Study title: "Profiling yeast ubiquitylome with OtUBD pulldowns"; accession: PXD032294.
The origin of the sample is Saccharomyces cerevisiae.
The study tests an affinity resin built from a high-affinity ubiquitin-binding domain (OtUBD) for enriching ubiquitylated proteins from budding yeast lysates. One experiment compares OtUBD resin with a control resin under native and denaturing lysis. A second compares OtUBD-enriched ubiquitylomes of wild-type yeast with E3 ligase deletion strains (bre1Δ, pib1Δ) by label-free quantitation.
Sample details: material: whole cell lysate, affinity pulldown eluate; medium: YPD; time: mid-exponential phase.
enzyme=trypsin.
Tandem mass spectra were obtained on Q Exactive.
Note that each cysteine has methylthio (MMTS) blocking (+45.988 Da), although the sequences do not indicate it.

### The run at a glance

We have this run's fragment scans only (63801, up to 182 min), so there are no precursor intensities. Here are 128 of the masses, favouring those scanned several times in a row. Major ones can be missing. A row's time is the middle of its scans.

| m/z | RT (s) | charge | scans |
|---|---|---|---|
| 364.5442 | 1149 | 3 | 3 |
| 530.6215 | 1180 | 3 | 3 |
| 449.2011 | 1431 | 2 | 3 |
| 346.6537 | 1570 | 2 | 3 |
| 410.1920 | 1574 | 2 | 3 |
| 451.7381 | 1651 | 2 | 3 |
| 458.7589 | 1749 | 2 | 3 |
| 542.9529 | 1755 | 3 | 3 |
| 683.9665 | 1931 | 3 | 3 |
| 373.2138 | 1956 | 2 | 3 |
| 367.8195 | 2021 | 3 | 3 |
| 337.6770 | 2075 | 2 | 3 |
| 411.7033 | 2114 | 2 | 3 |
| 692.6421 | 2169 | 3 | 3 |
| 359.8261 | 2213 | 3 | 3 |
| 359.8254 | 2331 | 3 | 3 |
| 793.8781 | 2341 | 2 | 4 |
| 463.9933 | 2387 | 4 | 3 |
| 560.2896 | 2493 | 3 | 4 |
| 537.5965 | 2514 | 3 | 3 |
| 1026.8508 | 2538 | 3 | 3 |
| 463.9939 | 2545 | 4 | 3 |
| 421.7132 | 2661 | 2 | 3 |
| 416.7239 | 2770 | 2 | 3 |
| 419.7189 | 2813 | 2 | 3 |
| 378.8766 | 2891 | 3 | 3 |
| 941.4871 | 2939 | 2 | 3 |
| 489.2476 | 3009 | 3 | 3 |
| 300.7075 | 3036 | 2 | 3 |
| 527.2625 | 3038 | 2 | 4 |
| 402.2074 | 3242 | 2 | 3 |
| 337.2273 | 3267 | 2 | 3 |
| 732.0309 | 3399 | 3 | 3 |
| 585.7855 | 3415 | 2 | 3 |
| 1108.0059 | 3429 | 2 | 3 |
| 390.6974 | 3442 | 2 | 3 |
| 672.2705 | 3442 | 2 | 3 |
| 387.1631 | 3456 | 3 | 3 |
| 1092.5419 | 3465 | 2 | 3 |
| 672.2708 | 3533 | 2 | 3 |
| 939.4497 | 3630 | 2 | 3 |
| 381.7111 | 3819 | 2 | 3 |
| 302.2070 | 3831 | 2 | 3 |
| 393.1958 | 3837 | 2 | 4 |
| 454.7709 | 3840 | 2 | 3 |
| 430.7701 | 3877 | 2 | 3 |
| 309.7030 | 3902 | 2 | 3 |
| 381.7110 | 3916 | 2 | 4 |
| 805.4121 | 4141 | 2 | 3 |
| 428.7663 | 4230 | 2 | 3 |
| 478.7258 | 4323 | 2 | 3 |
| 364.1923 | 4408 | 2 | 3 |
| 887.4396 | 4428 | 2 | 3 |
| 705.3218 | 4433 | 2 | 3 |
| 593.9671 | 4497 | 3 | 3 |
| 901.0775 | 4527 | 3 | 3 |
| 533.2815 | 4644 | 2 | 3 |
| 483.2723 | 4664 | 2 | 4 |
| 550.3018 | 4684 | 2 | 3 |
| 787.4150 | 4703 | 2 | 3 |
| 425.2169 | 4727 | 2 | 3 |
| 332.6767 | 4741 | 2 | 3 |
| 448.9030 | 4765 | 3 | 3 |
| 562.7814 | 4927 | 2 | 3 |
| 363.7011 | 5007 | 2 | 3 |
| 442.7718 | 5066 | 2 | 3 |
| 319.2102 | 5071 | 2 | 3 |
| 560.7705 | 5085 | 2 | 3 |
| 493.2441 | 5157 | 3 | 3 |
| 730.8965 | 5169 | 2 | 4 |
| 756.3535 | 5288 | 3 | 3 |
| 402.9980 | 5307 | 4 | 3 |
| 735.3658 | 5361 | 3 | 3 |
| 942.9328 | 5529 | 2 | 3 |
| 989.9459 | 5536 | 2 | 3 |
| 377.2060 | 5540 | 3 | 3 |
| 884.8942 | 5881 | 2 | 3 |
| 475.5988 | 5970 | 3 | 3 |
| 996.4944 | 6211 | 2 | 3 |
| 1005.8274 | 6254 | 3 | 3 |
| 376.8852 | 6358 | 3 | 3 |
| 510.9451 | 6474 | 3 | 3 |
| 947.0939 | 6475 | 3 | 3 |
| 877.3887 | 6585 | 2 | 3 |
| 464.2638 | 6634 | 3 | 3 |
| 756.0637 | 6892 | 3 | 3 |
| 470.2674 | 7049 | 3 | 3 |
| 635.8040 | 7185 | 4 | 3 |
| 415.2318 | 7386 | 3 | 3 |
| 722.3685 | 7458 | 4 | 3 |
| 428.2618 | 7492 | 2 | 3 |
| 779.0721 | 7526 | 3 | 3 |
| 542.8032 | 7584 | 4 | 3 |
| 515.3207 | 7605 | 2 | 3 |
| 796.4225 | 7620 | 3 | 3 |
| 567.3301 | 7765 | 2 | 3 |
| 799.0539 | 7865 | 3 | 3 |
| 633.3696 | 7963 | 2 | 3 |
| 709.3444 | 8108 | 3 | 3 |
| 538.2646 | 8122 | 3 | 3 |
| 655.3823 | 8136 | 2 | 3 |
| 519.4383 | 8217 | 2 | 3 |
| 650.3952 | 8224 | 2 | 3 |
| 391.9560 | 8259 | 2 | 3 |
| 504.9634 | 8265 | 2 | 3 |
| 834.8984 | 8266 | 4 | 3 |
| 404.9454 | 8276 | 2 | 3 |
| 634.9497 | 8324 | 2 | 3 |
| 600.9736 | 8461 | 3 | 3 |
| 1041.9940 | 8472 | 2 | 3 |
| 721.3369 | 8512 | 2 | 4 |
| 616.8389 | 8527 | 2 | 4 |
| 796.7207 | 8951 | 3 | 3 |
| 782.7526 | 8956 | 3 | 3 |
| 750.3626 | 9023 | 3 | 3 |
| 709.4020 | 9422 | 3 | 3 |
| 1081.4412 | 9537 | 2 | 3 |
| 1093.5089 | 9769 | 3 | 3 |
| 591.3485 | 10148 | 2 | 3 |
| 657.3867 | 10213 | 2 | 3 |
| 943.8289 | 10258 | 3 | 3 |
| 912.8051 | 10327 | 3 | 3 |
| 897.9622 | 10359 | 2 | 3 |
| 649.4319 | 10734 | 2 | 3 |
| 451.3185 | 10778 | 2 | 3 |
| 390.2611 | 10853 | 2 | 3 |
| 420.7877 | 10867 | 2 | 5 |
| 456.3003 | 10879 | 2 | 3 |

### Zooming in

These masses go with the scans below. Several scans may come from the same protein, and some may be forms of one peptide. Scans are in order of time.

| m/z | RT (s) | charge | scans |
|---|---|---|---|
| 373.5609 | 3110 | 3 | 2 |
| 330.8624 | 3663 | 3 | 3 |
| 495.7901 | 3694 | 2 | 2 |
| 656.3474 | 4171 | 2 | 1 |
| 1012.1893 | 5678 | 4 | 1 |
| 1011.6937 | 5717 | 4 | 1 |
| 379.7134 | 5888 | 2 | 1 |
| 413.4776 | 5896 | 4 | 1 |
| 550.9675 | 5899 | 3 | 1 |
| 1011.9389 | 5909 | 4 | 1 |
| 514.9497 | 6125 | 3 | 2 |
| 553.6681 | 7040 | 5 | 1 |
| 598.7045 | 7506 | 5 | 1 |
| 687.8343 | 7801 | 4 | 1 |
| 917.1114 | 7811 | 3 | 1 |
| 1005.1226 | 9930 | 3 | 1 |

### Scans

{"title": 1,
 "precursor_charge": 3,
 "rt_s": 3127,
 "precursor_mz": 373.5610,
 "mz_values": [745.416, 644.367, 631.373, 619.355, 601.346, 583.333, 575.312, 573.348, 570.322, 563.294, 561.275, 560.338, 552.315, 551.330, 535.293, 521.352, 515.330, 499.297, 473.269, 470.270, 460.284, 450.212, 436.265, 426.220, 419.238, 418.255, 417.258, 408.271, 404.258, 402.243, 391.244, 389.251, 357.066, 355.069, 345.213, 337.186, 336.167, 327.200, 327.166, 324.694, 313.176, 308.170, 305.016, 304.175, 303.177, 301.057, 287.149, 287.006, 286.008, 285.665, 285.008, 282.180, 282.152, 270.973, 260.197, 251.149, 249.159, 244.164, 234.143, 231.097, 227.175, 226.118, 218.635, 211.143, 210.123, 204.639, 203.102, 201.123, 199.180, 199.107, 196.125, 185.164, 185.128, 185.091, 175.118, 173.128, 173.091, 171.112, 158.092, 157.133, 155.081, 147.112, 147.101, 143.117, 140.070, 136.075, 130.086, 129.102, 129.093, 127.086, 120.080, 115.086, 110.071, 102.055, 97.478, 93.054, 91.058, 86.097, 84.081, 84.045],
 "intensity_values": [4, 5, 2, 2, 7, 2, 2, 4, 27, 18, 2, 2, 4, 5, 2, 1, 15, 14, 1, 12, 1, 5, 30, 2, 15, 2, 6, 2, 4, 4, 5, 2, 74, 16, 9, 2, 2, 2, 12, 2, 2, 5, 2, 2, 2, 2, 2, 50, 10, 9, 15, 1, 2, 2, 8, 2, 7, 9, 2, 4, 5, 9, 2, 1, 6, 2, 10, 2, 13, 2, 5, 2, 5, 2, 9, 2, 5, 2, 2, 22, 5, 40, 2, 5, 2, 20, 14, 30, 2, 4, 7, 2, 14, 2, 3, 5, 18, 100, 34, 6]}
Putative IDs: {"KGIHIPQTPK": "confident, 99%"}
Annotated peaks: {"86.097": "imm(L/I)", "147.112": "y1", "84.081": "imm(K-NH3)", "436.265": "b4", "129.102": "y1-H2O", "570.322": "y5", "419.238": "b4-NH3", "110.071": "imm(H)", "130.086": "y1-NH3", "327.166": "int(PQT)", "345.213": "y3", "244.164": "y2", "285.665": "y5++", "84.045": "imm(Q-NH3)", "210.123": "b4-NH3++", "308.170": "int(GIH)", "552.315": "y5-H2O", "418.255": "b4-H2O", "408.271": "a4", "218.635": "b4++", "327.200": "y3-H2O", "282.180": "b3-NH3", "473.269": "y4"}

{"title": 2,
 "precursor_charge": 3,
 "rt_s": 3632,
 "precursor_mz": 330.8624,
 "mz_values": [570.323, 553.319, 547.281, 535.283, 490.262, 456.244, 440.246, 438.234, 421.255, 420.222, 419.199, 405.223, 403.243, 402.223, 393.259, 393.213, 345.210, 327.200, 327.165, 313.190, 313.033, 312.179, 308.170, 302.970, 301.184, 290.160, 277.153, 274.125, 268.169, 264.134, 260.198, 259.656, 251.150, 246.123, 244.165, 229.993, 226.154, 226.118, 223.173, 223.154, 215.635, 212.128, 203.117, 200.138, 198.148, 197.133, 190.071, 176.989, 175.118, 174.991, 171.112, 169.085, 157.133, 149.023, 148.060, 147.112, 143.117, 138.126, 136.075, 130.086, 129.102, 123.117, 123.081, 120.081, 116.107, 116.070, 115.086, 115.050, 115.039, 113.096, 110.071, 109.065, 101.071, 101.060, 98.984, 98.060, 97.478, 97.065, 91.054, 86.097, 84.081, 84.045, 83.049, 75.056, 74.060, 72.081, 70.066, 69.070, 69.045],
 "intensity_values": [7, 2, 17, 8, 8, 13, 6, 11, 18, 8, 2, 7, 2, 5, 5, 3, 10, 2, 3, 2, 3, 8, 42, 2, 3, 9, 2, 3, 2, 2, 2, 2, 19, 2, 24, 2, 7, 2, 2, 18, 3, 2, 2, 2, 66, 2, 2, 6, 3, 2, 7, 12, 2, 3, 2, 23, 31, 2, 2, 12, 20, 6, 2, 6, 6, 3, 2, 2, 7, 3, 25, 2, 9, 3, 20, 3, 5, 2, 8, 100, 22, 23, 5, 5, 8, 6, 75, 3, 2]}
Relative to scan 1, the neutral mass is about 128.10 Da lighter. Shared peaks include scan 1's y1, y2, y3 and y5. Moved by the same mass: scan 1's b4 to 308.170 (b3 here).
Putative IDs: {"GIHIPQTPK": "confident, 99%"}
Annotated peaks: {"86.097": "imm(L/I)", "70.066": "imm(P)", "308.170": "b3", "143.117": "a2", "110.071": "imm(H)", "244.165": "y2", "84.045": "imm(Q-NH3)", "147.112": "y1", "84.081": "imm(K-NH3)", "129.102": "y1-H2O", "251.150": "int(IH)", "421.255": "b4", "223.154": "int(IH-CO)", "456.244": "y4-NH3", "130.086": "y1-NH3", "345.210": "y3", "101.071": "imm(Q)", "290.160": "b3-H2O", "74.060": "y1++", "226.154": "y2-H2O", "171.112": "b2", "570.323": "y5", "440.246": "int(IPQT)", "402.223": "y7-NH3++", "393.259": "a4", "327.165": "int(PQT)", "277.153": "y5-NH3++", "226.118": "int(PQ)", "403.243": "b4-H2O", "327.200": "y3-H2O", "259.656": "b5++"}

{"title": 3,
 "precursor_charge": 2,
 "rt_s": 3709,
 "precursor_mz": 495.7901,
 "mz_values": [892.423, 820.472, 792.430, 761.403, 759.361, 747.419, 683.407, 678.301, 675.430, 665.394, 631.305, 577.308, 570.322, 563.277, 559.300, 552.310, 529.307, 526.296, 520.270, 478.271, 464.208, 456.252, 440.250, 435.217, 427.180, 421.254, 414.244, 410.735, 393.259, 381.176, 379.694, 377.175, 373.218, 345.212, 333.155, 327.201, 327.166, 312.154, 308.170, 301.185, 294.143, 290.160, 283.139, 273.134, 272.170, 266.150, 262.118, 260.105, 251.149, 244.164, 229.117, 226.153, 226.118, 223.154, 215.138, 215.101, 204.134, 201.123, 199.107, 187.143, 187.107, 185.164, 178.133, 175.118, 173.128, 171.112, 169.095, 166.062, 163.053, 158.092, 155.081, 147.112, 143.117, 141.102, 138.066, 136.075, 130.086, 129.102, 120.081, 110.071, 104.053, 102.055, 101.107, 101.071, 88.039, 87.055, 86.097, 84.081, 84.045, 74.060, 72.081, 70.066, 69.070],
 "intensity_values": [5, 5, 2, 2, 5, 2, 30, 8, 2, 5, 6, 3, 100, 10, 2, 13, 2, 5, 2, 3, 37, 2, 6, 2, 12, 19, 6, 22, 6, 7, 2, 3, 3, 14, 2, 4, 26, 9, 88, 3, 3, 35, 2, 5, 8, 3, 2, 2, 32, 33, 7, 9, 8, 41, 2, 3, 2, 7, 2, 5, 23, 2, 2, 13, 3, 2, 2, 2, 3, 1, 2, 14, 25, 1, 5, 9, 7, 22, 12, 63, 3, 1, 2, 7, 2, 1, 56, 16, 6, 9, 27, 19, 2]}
The same neutral mass as scan 2, in a different charge state. Shared peaks include scan 2's b2, b3, b4, y1, y2, y3 and y5.
Putative IDs: {"GIHIPQTPK": "confident, 99%"}
Annotated peaks: {"570.322": "y5", "308.170": "b3", "110.071": "imm(H)", "86.097": "imm(L/I)", "223.154": "int(IH-CO)", "290.160": "b3-H2O", "244.164": "y2", "251.149": "int(IH)", "683.407": "y6", "327.166": "int(PQT)", "143.117": "a2", "129.102": "y1-H2O", "410.735": "y7++", "70.066": "imm(P)", "421.254": "b4", "84.081": "imm(K-NH3)", "147.112": "y1", "345.212": "y3", "552.310": "y5-H2O", "226.153": "y2-H2O", "74.060": "imm(T)", "226.118": "int(PQ)", "101.071": "imm(Q)", "130.086": "y1-NH3", "440.250": "int(IPQT)", "84.045": "imm(Q-NH3)", "393.259": "a4", "665.394": "y6-H2O", "327.201": "y3-H2O", "171.112": "b2", "747.419": "b7", "199.107": "int(TP)", "101.107": "imm(K)"}

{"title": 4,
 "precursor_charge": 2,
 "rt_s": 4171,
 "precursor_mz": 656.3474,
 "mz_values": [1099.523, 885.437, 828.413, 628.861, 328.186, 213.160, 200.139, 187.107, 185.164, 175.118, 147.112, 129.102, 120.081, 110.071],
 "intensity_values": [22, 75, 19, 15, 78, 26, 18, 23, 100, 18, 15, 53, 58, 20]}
Putative IDs: {"LVDVGPDNNQLK": "probable, 90%"}
Annotated peaks: {"185.164": "a2", "328.186": "b3", "885.437": "y8", "129.102": "y1-H2O", "213.160": "b2", "1099.523": "y10", "828.413": "y7", "147.112": "y1"}

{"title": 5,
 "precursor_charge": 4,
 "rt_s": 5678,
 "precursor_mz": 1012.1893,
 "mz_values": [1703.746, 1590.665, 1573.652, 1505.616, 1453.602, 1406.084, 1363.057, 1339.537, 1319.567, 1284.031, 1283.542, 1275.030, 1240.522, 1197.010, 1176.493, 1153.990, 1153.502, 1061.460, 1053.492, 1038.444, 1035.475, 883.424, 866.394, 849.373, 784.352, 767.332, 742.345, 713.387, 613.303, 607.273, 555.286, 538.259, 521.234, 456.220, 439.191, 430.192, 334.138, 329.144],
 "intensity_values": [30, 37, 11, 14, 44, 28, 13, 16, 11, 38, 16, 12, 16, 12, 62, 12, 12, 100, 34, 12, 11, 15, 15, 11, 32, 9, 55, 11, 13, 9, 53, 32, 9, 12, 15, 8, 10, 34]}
Putative IDs: {"LNDNVNDVTSYSSASSSTENAADLHNYN[Deamidated]GFDEHTEAR": "probable, 90%"}
Annotated peaks: {"1061.460": "y9", "1176.493": "y10", "742.345": "y6", "1453.602": "y12", "1590.665": "y13", "329.144": "int(DNV)", "538.259": "b5-H2O", "1703.746": "y14", "1406.084": "y26++", "1283.542": "y23++", "1339.537": "y11", "439.191": "b4-H2O", "866.394": "b8-H2O", "613.303": "y5", "1275.030": "y23-NH3++", "1573.652": "y13-NH3", "767.332": "b7-H2O", "430.192": "int(NDVT)"}

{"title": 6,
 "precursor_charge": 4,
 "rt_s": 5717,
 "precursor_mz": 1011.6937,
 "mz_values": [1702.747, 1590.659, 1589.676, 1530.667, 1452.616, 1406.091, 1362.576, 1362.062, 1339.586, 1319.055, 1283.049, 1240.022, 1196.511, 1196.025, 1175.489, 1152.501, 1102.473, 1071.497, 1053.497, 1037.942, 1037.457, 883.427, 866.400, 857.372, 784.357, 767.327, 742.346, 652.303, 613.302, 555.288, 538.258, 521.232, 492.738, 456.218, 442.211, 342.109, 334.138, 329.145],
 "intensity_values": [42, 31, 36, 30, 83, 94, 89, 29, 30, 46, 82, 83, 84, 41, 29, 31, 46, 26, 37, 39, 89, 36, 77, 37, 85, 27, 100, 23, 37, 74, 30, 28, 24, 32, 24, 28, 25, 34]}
Putative IDs: {"LNNNVNDVTSYSSASSSTENAADLHNYNGFDEHTEAR": "confident, 99%"}
Annotated peaks: {"742.346": "y6", "1037.457": "y18++", "784.357": "b7", "1452.616": "y12", "1283.049": "y23++", "866.400": "b8-NH3", "555.288": "b5", "1702.747": "y14", "1196.025": "y21++", "857.372": "y7", "1053.497": "b10-H2O", "613.302": "y5", "1589.676": "y13", "883.427": "b8", "329.145": "int(VND)", "456.218": "b4", "1152.501": "y20++", "1530.667": "y28++", "538.258": "b5-NH3", "1362.062": "y25++", "1175.489": "y10", "767.327": "b7-NH3", "1071.497": "b10", "652.303": "b6-NH3"}

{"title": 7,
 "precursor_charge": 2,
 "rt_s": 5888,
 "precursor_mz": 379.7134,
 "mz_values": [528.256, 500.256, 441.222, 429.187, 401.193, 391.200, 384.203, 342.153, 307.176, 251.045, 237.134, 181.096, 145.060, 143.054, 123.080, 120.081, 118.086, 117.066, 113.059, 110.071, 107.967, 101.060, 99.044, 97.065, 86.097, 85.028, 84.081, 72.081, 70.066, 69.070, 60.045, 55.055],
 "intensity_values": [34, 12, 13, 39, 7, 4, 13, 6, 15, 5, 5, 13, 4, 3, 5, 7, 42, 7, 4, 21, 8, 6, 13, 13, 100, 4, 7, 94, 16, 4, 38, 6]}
Putative IDs: {"SGFHVIV": "probable, 95%"}
Annotated peaks: {"86.097": "imm(L/I)", "72.081": "imm(V)", "118.086": "y1", "429.187": "b4", "60.045": "a1", "528.256": "b5", "110.071": "imm(H)", "384.203": "int(FHV)", "441.222": "int(GFHV)", "120.081": "imm(F)", "117.066": "a2", "401.193": "a4", "342.153": "int(GFH)", "237.134": "int(HV)", "145.060": "b2"}

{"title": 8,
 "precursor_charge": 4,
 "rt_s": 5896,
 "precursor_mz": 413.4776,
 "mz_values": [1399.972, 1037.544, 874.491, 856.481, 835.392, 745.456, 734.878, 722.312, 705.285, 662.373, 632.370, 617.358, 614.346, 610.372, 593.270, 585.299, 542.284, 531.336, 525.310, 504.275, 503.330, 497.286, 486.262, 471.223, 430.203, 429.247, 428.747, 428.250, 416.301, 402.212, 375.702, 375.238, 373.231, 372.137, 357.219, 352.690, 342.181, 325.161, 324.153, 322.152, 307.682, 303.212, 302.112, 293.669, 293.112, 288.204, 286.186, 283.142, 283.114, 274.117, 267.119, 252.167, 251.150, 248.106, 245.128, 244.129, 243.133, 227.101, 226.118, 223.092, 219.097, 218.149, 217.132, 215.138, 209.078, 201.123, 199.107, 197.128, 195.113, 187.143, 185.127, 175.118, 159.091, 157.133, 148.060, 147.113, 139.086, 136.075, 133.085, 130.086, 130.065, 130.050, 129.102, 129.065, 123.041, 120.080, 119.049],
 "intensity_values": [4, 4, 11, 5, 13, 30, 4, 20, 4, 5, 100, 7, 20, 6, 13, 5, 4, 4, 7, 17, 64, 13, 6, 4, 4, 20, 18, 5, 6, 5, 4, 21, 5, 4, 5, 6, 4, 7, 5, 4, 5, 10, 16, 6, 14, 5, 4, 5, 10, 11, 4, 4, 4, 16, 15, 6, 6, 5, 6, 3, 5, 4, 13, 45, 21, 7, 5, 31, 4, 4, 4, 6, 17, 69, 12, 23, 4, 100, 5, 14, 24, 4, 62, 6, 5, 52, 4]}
Putative IDs: {"AIKDWYEIESIRK": "confident, 99%"}
Annotated peaks: {"136.075": "imm(Y)", "632.370": "y5", "157.133": "a2", "503.330": "y4", "129.102": "y1-H2O", "215.138": "int(EI-CO)", "745.456": "y6", "147.113": "y1", "428.747": "y7-H2O++", "159.091": "imm(W)", "302.112": "int(DW)", "130.086": "y1-NH3", "293.112": "int(YE)", "593.270": "int(KDWY)", "874.491": "y7", "274.117": "int(DW-CO)", "303.212": "y2", "201.123": "int(SI)", "244.129": "int(KD)", "486.262": "int(ESIR)", "416.301": "y3", "243.133": "int(EI)", "307.682": "y5-H2O++", "373.231": "y6++", "428.250": "b4", "856.481": "y7-H2O", "286.186": "y2-NH3", "252.167": "y4++", "185.127": "b2"}

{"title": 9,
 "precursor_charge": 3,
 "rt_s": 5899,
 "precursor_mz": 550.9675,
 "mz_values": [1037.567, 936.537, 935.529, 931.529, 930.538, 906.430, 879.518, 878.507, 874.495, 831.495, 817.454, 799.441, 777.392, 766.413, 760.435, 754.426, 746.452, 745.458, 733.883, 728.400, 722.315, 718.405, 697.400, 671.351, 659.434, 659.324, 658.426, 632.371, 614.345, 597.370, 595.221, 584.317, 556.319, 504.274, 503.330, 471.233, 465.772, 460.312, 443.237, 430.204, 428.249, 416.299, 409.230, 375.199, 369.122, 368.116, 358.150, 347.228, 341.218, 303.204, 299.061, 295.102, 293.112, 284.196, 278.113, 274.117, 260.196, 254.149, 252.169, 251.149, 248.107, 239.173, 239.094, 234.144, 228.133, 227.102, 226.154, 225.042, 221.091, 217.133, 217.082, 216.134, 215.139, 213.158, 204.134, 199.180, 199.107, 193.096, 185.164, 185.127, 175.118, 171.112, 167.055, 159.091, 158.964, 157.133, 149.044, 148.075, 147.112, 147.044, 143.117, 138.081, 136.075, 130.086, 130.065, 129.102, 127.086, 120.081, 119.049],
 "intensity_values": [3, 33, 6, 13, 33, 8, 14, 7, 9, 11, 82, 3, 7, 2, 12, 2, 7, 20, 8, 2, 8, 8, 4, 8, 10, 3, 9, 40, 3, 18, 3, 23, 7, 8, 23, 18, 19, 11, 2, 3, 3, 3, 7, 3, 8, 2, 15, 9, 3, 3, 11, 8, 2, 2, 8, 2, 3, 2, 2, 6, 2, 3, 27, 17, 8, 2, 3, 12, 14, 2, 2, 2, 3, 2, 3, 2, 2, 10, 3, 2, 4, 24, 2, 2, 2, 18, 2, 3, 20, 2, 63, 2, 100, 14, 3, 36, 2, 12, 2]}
Same neutral mass as scan 8, in a different charge state and at about the same time. The peaks in common include that scan's b4, y1, y3, y4, y4++, y5, y6 and y7.
Putative IDs: {"AIKDWYEIESIRK": "confident, 99%"}
Annotated peaks: {"136.075": "imm(Y)", "632.371": "y5", "129.102": "y1-H2O", "503.330": "y4", "745.458": "y6", "147.112": "y1", "157.133": "a2", "130.086": "y1-NH3", "874.495": "y7", "906.430": "b7", "733.883": "y11++", "777.392": "b6", "1037.567": "y8", "428.249": "b4", "430.204": "int(KDW)", "416.299": "y3", "159.091": "imm(W)", "185.127": "b2", "252.169": "y4++"}

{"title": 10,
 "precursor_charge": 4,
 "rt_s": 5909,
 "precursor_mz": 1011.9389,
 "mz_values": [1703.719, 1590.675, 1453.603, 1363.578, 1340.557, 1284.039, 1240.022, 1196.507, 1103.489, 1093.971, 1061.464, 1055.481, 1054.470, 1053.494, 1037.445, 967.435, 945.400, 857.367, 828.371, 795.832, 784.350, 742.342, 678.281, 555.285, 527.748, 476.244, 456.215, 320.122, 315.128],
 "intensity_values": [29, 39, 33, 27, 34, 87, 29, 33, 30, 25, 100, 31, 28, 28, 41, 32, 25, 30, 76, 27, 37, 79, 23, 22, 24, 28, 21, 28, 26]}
Relative to scan 6, this peptide measures about 0.98 Da heavier. Shared peaks include that scan's b4, b5, b7, y6 and y7. Moved by the same mass, divided by the ion's charge: that scan's y12 to 1453.603, y13 to 1590.675, y14 to 1703.719, y21++ to 1196.507.
Putative IDs: {"LNNNVNDVTSYSSASSSTENAADLHNYN[Deamidated]GFDEHTEAR": "likely, 80%", "LNNNVNDVTSYSSASSSTENAADLHN[Deamidated]YNGFDEHTEAR": "unlikely, 10%"}
These differ only in where the modification sits.
Annotated peaks under the best match: {"1061.464": "y9", "742.342": "y6", "1590.675": "y13", "784.350": "b7", "1196.507": "y21++", "1453.603": "y12", "967.435": "b9-NH3", "1055.481": "b10-NH3 isotope", "857.367": "y7", "1240.022": "y22++", "1703.719": "y14", "320.122": "int(N[Deamidated]GF)", "1053.494": "b10-H2O", "476.244": "y4", "1054.470": "b10-NH3", "795.832": "y13++", "315.128": "int(ENA)", "945.400": "y16++", "1093.971": "y19-NH3++", "555.285": "b5", "456.215": "b4"}

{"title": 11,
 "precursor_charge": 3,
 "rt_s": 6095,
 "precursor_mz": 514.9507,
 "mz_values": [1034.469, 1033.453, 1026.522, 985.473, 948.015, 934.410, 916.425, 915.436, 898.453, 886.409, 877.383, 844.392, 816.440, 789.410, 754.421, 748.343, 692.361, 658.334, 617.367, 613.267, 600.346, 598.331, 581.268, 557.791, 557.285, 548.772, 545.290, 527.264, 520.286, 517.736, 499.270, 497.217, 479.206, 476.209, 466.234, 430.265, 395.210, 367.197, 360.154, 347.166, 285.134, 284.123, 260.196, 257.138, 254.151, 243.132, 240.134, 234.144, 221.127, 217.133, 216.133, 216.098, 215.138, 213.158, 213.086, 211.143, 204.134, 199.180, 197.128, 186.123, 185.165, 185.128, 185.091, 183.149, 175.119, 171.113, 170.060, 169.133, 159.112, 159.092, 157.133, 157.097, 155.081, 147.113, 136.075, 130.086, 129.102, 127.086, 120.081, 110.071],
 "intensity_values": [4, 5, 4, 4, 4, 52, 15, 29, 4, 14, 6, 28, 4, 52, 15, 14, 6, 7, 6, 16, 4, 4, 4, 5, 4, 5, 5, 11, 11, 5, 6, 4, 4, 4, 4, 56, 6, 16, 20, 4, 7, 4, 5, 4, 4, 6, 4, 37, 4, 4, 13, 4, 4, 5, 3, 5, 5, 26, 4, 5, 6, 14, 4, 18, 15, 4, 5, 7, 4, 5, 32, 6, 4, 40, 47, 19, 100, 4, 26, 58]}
Putative IDs: no peptide assigned

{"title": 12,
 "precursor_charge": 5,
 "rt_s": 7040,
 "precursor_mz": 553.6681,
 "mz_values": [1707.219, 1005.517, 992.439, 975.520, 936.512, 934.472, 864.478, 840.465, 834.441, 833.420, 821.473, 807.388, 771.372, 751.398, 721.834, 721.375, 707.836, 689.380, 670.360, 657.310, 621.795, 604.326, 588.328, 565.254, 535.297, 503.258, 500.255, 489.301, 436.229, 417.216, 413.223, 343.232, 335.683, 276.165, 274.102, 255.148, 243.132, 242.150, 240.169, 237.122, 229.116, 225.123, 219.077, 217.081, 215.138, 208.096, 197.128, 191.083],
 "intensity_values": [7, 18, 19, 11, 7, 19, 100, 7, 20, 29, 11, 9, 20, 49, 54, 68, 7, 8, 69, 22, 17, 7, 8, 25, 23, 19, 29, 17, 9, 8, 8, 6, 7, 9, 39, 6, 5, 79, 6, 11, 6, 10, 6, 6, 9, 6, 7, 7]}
Putative IDs: {"GVDRESYANHLAEVAM[Oxidation]ATYGLSHTR": "confident, 99%"}
Annotated peaks: {"670.360": "y6", "721.834": "b13++", "833.420": "y7", "500.255": "y4", "565.254": "b10++", "657.310": "b12++", "771.372": "b14++", "934.472": "y8", "992.439": "b9", "503.258": "y9++", "1005.517": "y9", "621.795": "b11++", "276.165": "y2", "436.229": "int(ANHL)", "417.216": "y7++", "413.223": "y3", "335.683": "y6++"}

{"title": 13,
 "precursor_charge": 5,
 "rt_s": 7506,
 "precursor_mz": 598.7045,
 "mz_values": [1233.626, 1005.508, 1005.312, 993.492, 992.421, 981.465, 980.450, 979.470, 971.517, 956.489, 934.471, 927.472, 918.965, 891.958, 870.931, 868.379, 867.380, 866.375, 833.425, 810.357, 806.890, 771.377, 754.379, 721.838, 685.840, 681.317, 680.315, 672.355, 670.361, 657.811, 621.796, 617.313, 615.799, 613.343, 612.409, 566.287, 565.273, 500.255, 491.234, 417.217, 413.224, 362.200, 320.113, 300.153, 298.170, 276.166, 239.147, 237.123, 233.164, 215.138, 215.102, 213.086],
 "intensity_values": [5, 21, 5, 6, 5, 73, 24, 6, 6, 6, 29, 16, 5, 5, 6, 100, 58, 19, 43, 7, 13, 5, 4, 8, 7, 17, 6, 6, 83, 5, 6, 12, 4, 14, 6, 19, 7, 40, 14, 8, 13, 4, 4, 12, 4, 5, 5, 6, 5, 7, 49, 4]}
Against scan 12, this peptide measures about 225.18 Da heavier. The peaks in common include that scan's y2, y3, y4, y6, y7, y7++, y8 and y9.
Putative IDs: {"IKGVDRESYANHLAEVAMATYGLSHTR": "probable, 90%"}
Annotated peaks: {"670.361": "y6", "833.425": "y7", "500.255": "y4", "934.471": "y8", "1005.508": "y9", "927.472": "b17++", "613.343": "y5", "413.224": "y3", "300.153": "int(AEV)", "617.313": "b11++", "417.217": "y7++", "685.840": "b12++", "891.958": "b16++", "276.166": "y2", "918.965": "b17-NH3++", "1233.626": "b11", "298.170": "y5-H2O++"}

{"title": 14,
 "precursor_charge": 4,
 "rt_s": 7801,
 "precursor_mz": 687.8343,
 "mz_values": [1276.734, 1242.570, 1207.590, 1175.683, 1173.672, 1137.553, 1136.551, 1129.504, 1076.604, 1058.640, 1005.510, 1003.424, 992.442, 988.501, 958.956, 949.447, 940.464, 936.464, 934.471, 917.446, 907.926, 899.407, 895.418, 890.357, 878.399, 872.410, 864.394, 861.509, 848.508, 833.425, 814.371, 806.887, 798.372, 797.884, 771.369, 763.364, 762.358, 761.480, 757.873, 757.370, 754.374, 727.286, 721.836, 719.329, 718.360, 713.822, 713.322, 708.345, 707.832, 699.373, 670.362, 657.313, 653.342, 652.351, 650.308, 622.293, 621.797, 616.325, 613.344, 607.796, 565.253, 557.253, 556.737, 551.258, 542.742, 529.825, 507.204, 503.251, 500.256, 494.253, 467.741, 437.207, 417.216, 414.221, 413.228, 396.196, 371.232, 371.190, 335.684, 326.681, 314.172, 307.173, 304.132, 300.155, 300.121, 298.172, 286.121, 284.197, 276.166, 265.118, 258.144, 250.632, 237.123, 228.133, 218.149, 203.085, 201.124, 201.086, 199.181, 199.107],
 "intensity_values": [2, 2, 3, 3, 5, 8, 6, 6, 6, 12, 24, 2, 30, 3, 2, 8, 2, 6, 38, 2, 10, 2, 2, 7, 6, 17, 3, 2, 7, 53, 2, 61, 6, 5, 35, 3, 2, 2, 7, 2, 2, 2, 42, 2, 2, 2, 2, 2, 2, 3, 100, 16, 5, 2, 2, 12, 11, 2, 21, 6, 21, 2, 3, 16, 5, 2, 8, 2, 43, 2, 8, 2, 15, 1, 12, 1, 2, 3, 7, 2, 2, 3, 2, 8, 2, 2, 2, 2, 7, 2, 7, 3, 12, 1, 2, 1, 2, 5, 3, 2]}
Relative to scan 12, this peptide measures about 16.00 Da lighter. Recurring here: that scan's y3, y4, y6, y6++, y7, y7++, y8 and y9.
Putative IDs: {"GVDRESYANHLAEVAMATYGLSHTR": "confident, 99%"}
Annotated peaks: {"670.362": "y6", "806.887": "b15++", "833.425": "y7", "500.256": "y4", "721.836": "b13++", "934.471": "y8", "771.369": "b14++", "992.442": "b9", "1005.510": "y9", "565.253": "b10++", "613.344": "y5", "872.410": "b16++", "657.313": "b12++", "417.216": "y7++", "237.123": "int(TY-CO)", "622.293": "b11++ isotope", "413.228": "y3", "621.797": "b11++", "907.926": "b17++", "300.155": "int(AEV)", "949.447": "b18-H2O++", "467.741": "y8++", "1137.553": "y10 isotope", "276.166": "y2", "258.144": "int(GLS)", "335.684": "y6++", "798.372": "b15-NH3++", "878.399": "b8", "1136.551": "y10", "1129.504": "b10", "653.342": "y6-NH3", "201.086": "int(AE)", "797.884": "b15-H2O++", "1207.590": "y11", "371.190": "int(AEVA)", "250.632": "y4++", "307.173": "y5++", "556.737": "b10-NH3++", "265.118": "int(TY)", "652.351": "y6-H2O", "201.124": "int(LS)", "713.822": "b13-NH3++ isotope", "494.253": "y9-H2O++", "286.121": "int(MAT-H2O)", "762.358": "b14-H2O++", "713.322": "b13-NH3++", "314.172": "int(LAE)", "917.446": "y8-NH3", "899.407": "b17-NH3++", "298.172": "y5-H2O++", "304.132": "int(MAT)", "326.681": "y6-H2O++", "203.085": "int(AM)", "396.196": "y3-NH3"}

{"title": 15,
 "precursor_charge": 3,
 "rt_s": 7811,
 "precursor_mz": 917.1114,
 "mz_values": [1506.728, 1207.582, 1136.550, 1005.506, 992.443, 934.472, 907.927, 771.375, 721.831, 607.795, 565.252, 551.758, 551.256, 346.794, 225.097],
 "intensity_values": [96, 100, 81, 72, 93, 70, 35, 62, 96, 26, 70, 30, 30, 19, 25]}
Putative IDs: {"GVDRESYANHLAEVAMATYGLSHTR isolated at M+1": "probable, 90%"}
Annotated peaks: {"1207.582": "y11", "1506.728": "y14", "721.831": "b13++", "992.443": "b9", "1136.550": "y10", "1005.506": "y9", "934.472": "y8", "565.252": "b10++", "771.375": "b14++", "907.927": "b17++", "225.097": "int(SH)"}

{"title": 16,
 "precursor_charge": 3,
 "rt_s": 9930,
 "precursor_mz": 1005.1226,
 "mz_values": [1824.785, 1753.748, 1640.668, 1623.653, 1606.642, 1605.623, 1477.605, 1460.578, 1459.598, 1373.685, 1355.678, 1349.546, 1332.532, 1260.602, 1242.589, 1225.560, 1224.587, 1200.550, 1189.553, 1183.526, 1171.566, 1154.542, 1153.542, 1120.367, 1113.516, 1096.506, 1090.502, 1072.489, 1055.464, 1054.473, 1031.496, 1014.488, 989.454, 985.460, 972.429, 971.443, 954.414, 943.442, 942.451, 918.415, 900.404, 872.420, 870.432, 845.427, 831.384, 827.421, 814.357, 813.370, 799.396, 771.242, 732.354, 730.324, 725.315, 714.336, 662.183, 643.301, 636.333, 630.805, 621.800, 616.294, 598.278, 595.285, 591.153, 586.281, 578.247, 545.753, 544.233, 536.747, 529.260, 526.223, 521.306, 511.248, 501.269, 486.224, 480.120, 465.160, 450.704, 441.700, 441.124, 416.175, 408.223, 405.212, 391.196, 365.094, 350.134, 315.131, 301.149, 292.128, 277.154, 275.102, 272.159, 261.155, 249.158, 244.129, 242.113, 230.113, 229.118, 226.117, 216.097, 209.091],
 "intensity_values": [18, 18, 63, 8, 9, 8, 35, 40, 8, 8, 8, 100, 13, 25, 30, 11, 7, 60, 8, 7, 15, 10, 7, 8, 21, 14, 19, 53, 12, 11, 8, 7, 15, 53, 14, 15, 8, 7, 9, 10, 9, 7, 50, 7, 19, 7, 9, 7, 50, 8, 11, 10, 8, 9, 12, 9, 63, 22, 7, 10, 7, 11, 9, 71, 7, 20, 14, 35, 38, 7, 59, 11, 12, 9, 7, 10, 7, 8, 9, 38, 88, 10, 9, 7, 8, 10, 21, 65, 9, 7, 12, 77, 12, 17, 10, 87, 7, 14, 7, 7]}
Putative IDs: {"TQADISNTSATVAIYQCSQDAYDLFNK": "confident, 99%"}
Annotated peaks: {"1349.546": "y11", "408.223": "y3", "230.113": "b2", "261.155": "y2", "292.128": "int(YQ)", "1640.668": "y13", "636.333": "y5", "1200.550": "y10", "521.306": "y4", "985.460": "y8", "1072.489": "b11-H2O", "870.432": "y7", "799.396": "y6", "1460.578": "y12-NH3", "416.175": "b4", "529.260": "b5", "1477.605": "y12", "1242.589": "b13-H2O", "1260.602": "b13", "1113.516": "y9", "301.149": "b3", "831.384": "b8", "1090.502": "b11", "1753.748": "y14", "1824.785": "y15", "244.129": "y2-NH3", "971.443": "b10-H2O", "989.454": "b10", "972.429": "b10-NH3", "249.158": "int(IY-CO)", "272.159": "int(ATV)", "501.269": "a5", "511.248": "b5-H2O", "405.212": "int(IYQ)", "465.160": "int(DAYD)", "918.415": "b9", "616.294": "b6", "315.131": "int(QAD)", "900.404": "b9-H2O", "814.357": "b8-NH3", "391.196": "y3-NH3", "277.154": "int(IY)", "441.124": "int(YQC)", "350.134": "int(DAY)", "1623.653": "y13-NH3", "1373.685": "b14", "1355.678": "b14-H2O", "1459.598": "y12-H2O", "598.278": "b6-H2O", "480.120": "int(CSQD)", "1183.526": "y10-NH3", "813.370": "b8-H2O", "216.097": "int(NT)", "365.094": "int(QCS)", "229.118": "int(DI)"}

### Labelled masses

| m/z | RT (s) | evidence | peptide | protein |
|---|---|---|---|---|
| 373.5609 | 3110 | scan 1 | KGIHIPQTPK | PDR5 |
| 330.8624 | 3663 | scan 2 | GIHIPQTPK | PDR5 |
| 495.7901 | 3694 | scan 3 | GIHIPQTPK | PDR5 |
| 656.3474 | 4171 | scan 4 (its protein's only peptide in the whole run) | LVDVGPDNNQLK | REV1 (rests on one peptide) |
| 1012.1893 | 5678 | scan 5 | LNDNVNDVTSYSSASSSTENAADLHNYN[Deamidated]GFDEHTEAR | PDR5 (or a close relative) |
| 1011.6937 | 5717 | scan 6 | LNNNVNDVTSYSSASSSTENAADLHNYNGFDEHTEAR | PDR5 |
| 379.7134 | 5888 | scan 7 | SGFHVIV | YFR006W |
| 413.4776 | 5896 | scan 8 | AIKDWYEIESIRK | YFR006W |
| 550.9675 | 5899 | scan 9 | AIKDWYEIESIRK | YFR006W |
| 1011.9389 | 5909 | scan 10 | LNNNVNDVTSYSSASSSTENAADLHNYN[Deamidated]GFDEHTEAR (site uncertain) | PDR5 |
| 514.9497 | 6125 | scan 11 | unknown | - |
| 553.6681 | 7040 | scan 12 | GVDRESYANHLAEVAM[Oxidation]ATYGLSHTR | PDR5 |
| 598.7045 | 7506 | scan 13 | IKGVDRESYANHLAEVAMATYGLSHTR | PDR5 |
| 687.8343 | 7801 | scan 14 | GVDRESYANHLAEVAMATYGLSHTR | PDR5 |
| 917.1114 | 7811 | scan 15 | GVDRESYANHLAEVAMATYGLSHTR isolated at M+1 | PDR5 |
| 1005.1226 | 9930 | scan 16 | TQADISNTSATVAIYQCSQDAYDLFNK | PDR5 |

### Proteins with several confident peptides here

- Scans 1, 2, 3, 5, 6, 10, 12, 13, 14, 15 and 16: 7 peptides of Pleiotropic ABC efflux transporter of multiple drugs (PDR5, P33302). These scans cover residues 6-42, 271-297, 353-379 and 436-445 of its 1511 residues. 1 of the peptides could also come from a close relative.
- Scans 7, 8 and 9: 2 peptides of Uncharacterized peptidase YFR006W (YFR006W, P43590). These scans cover residues 230-242 and 529-535 of its 535 residues.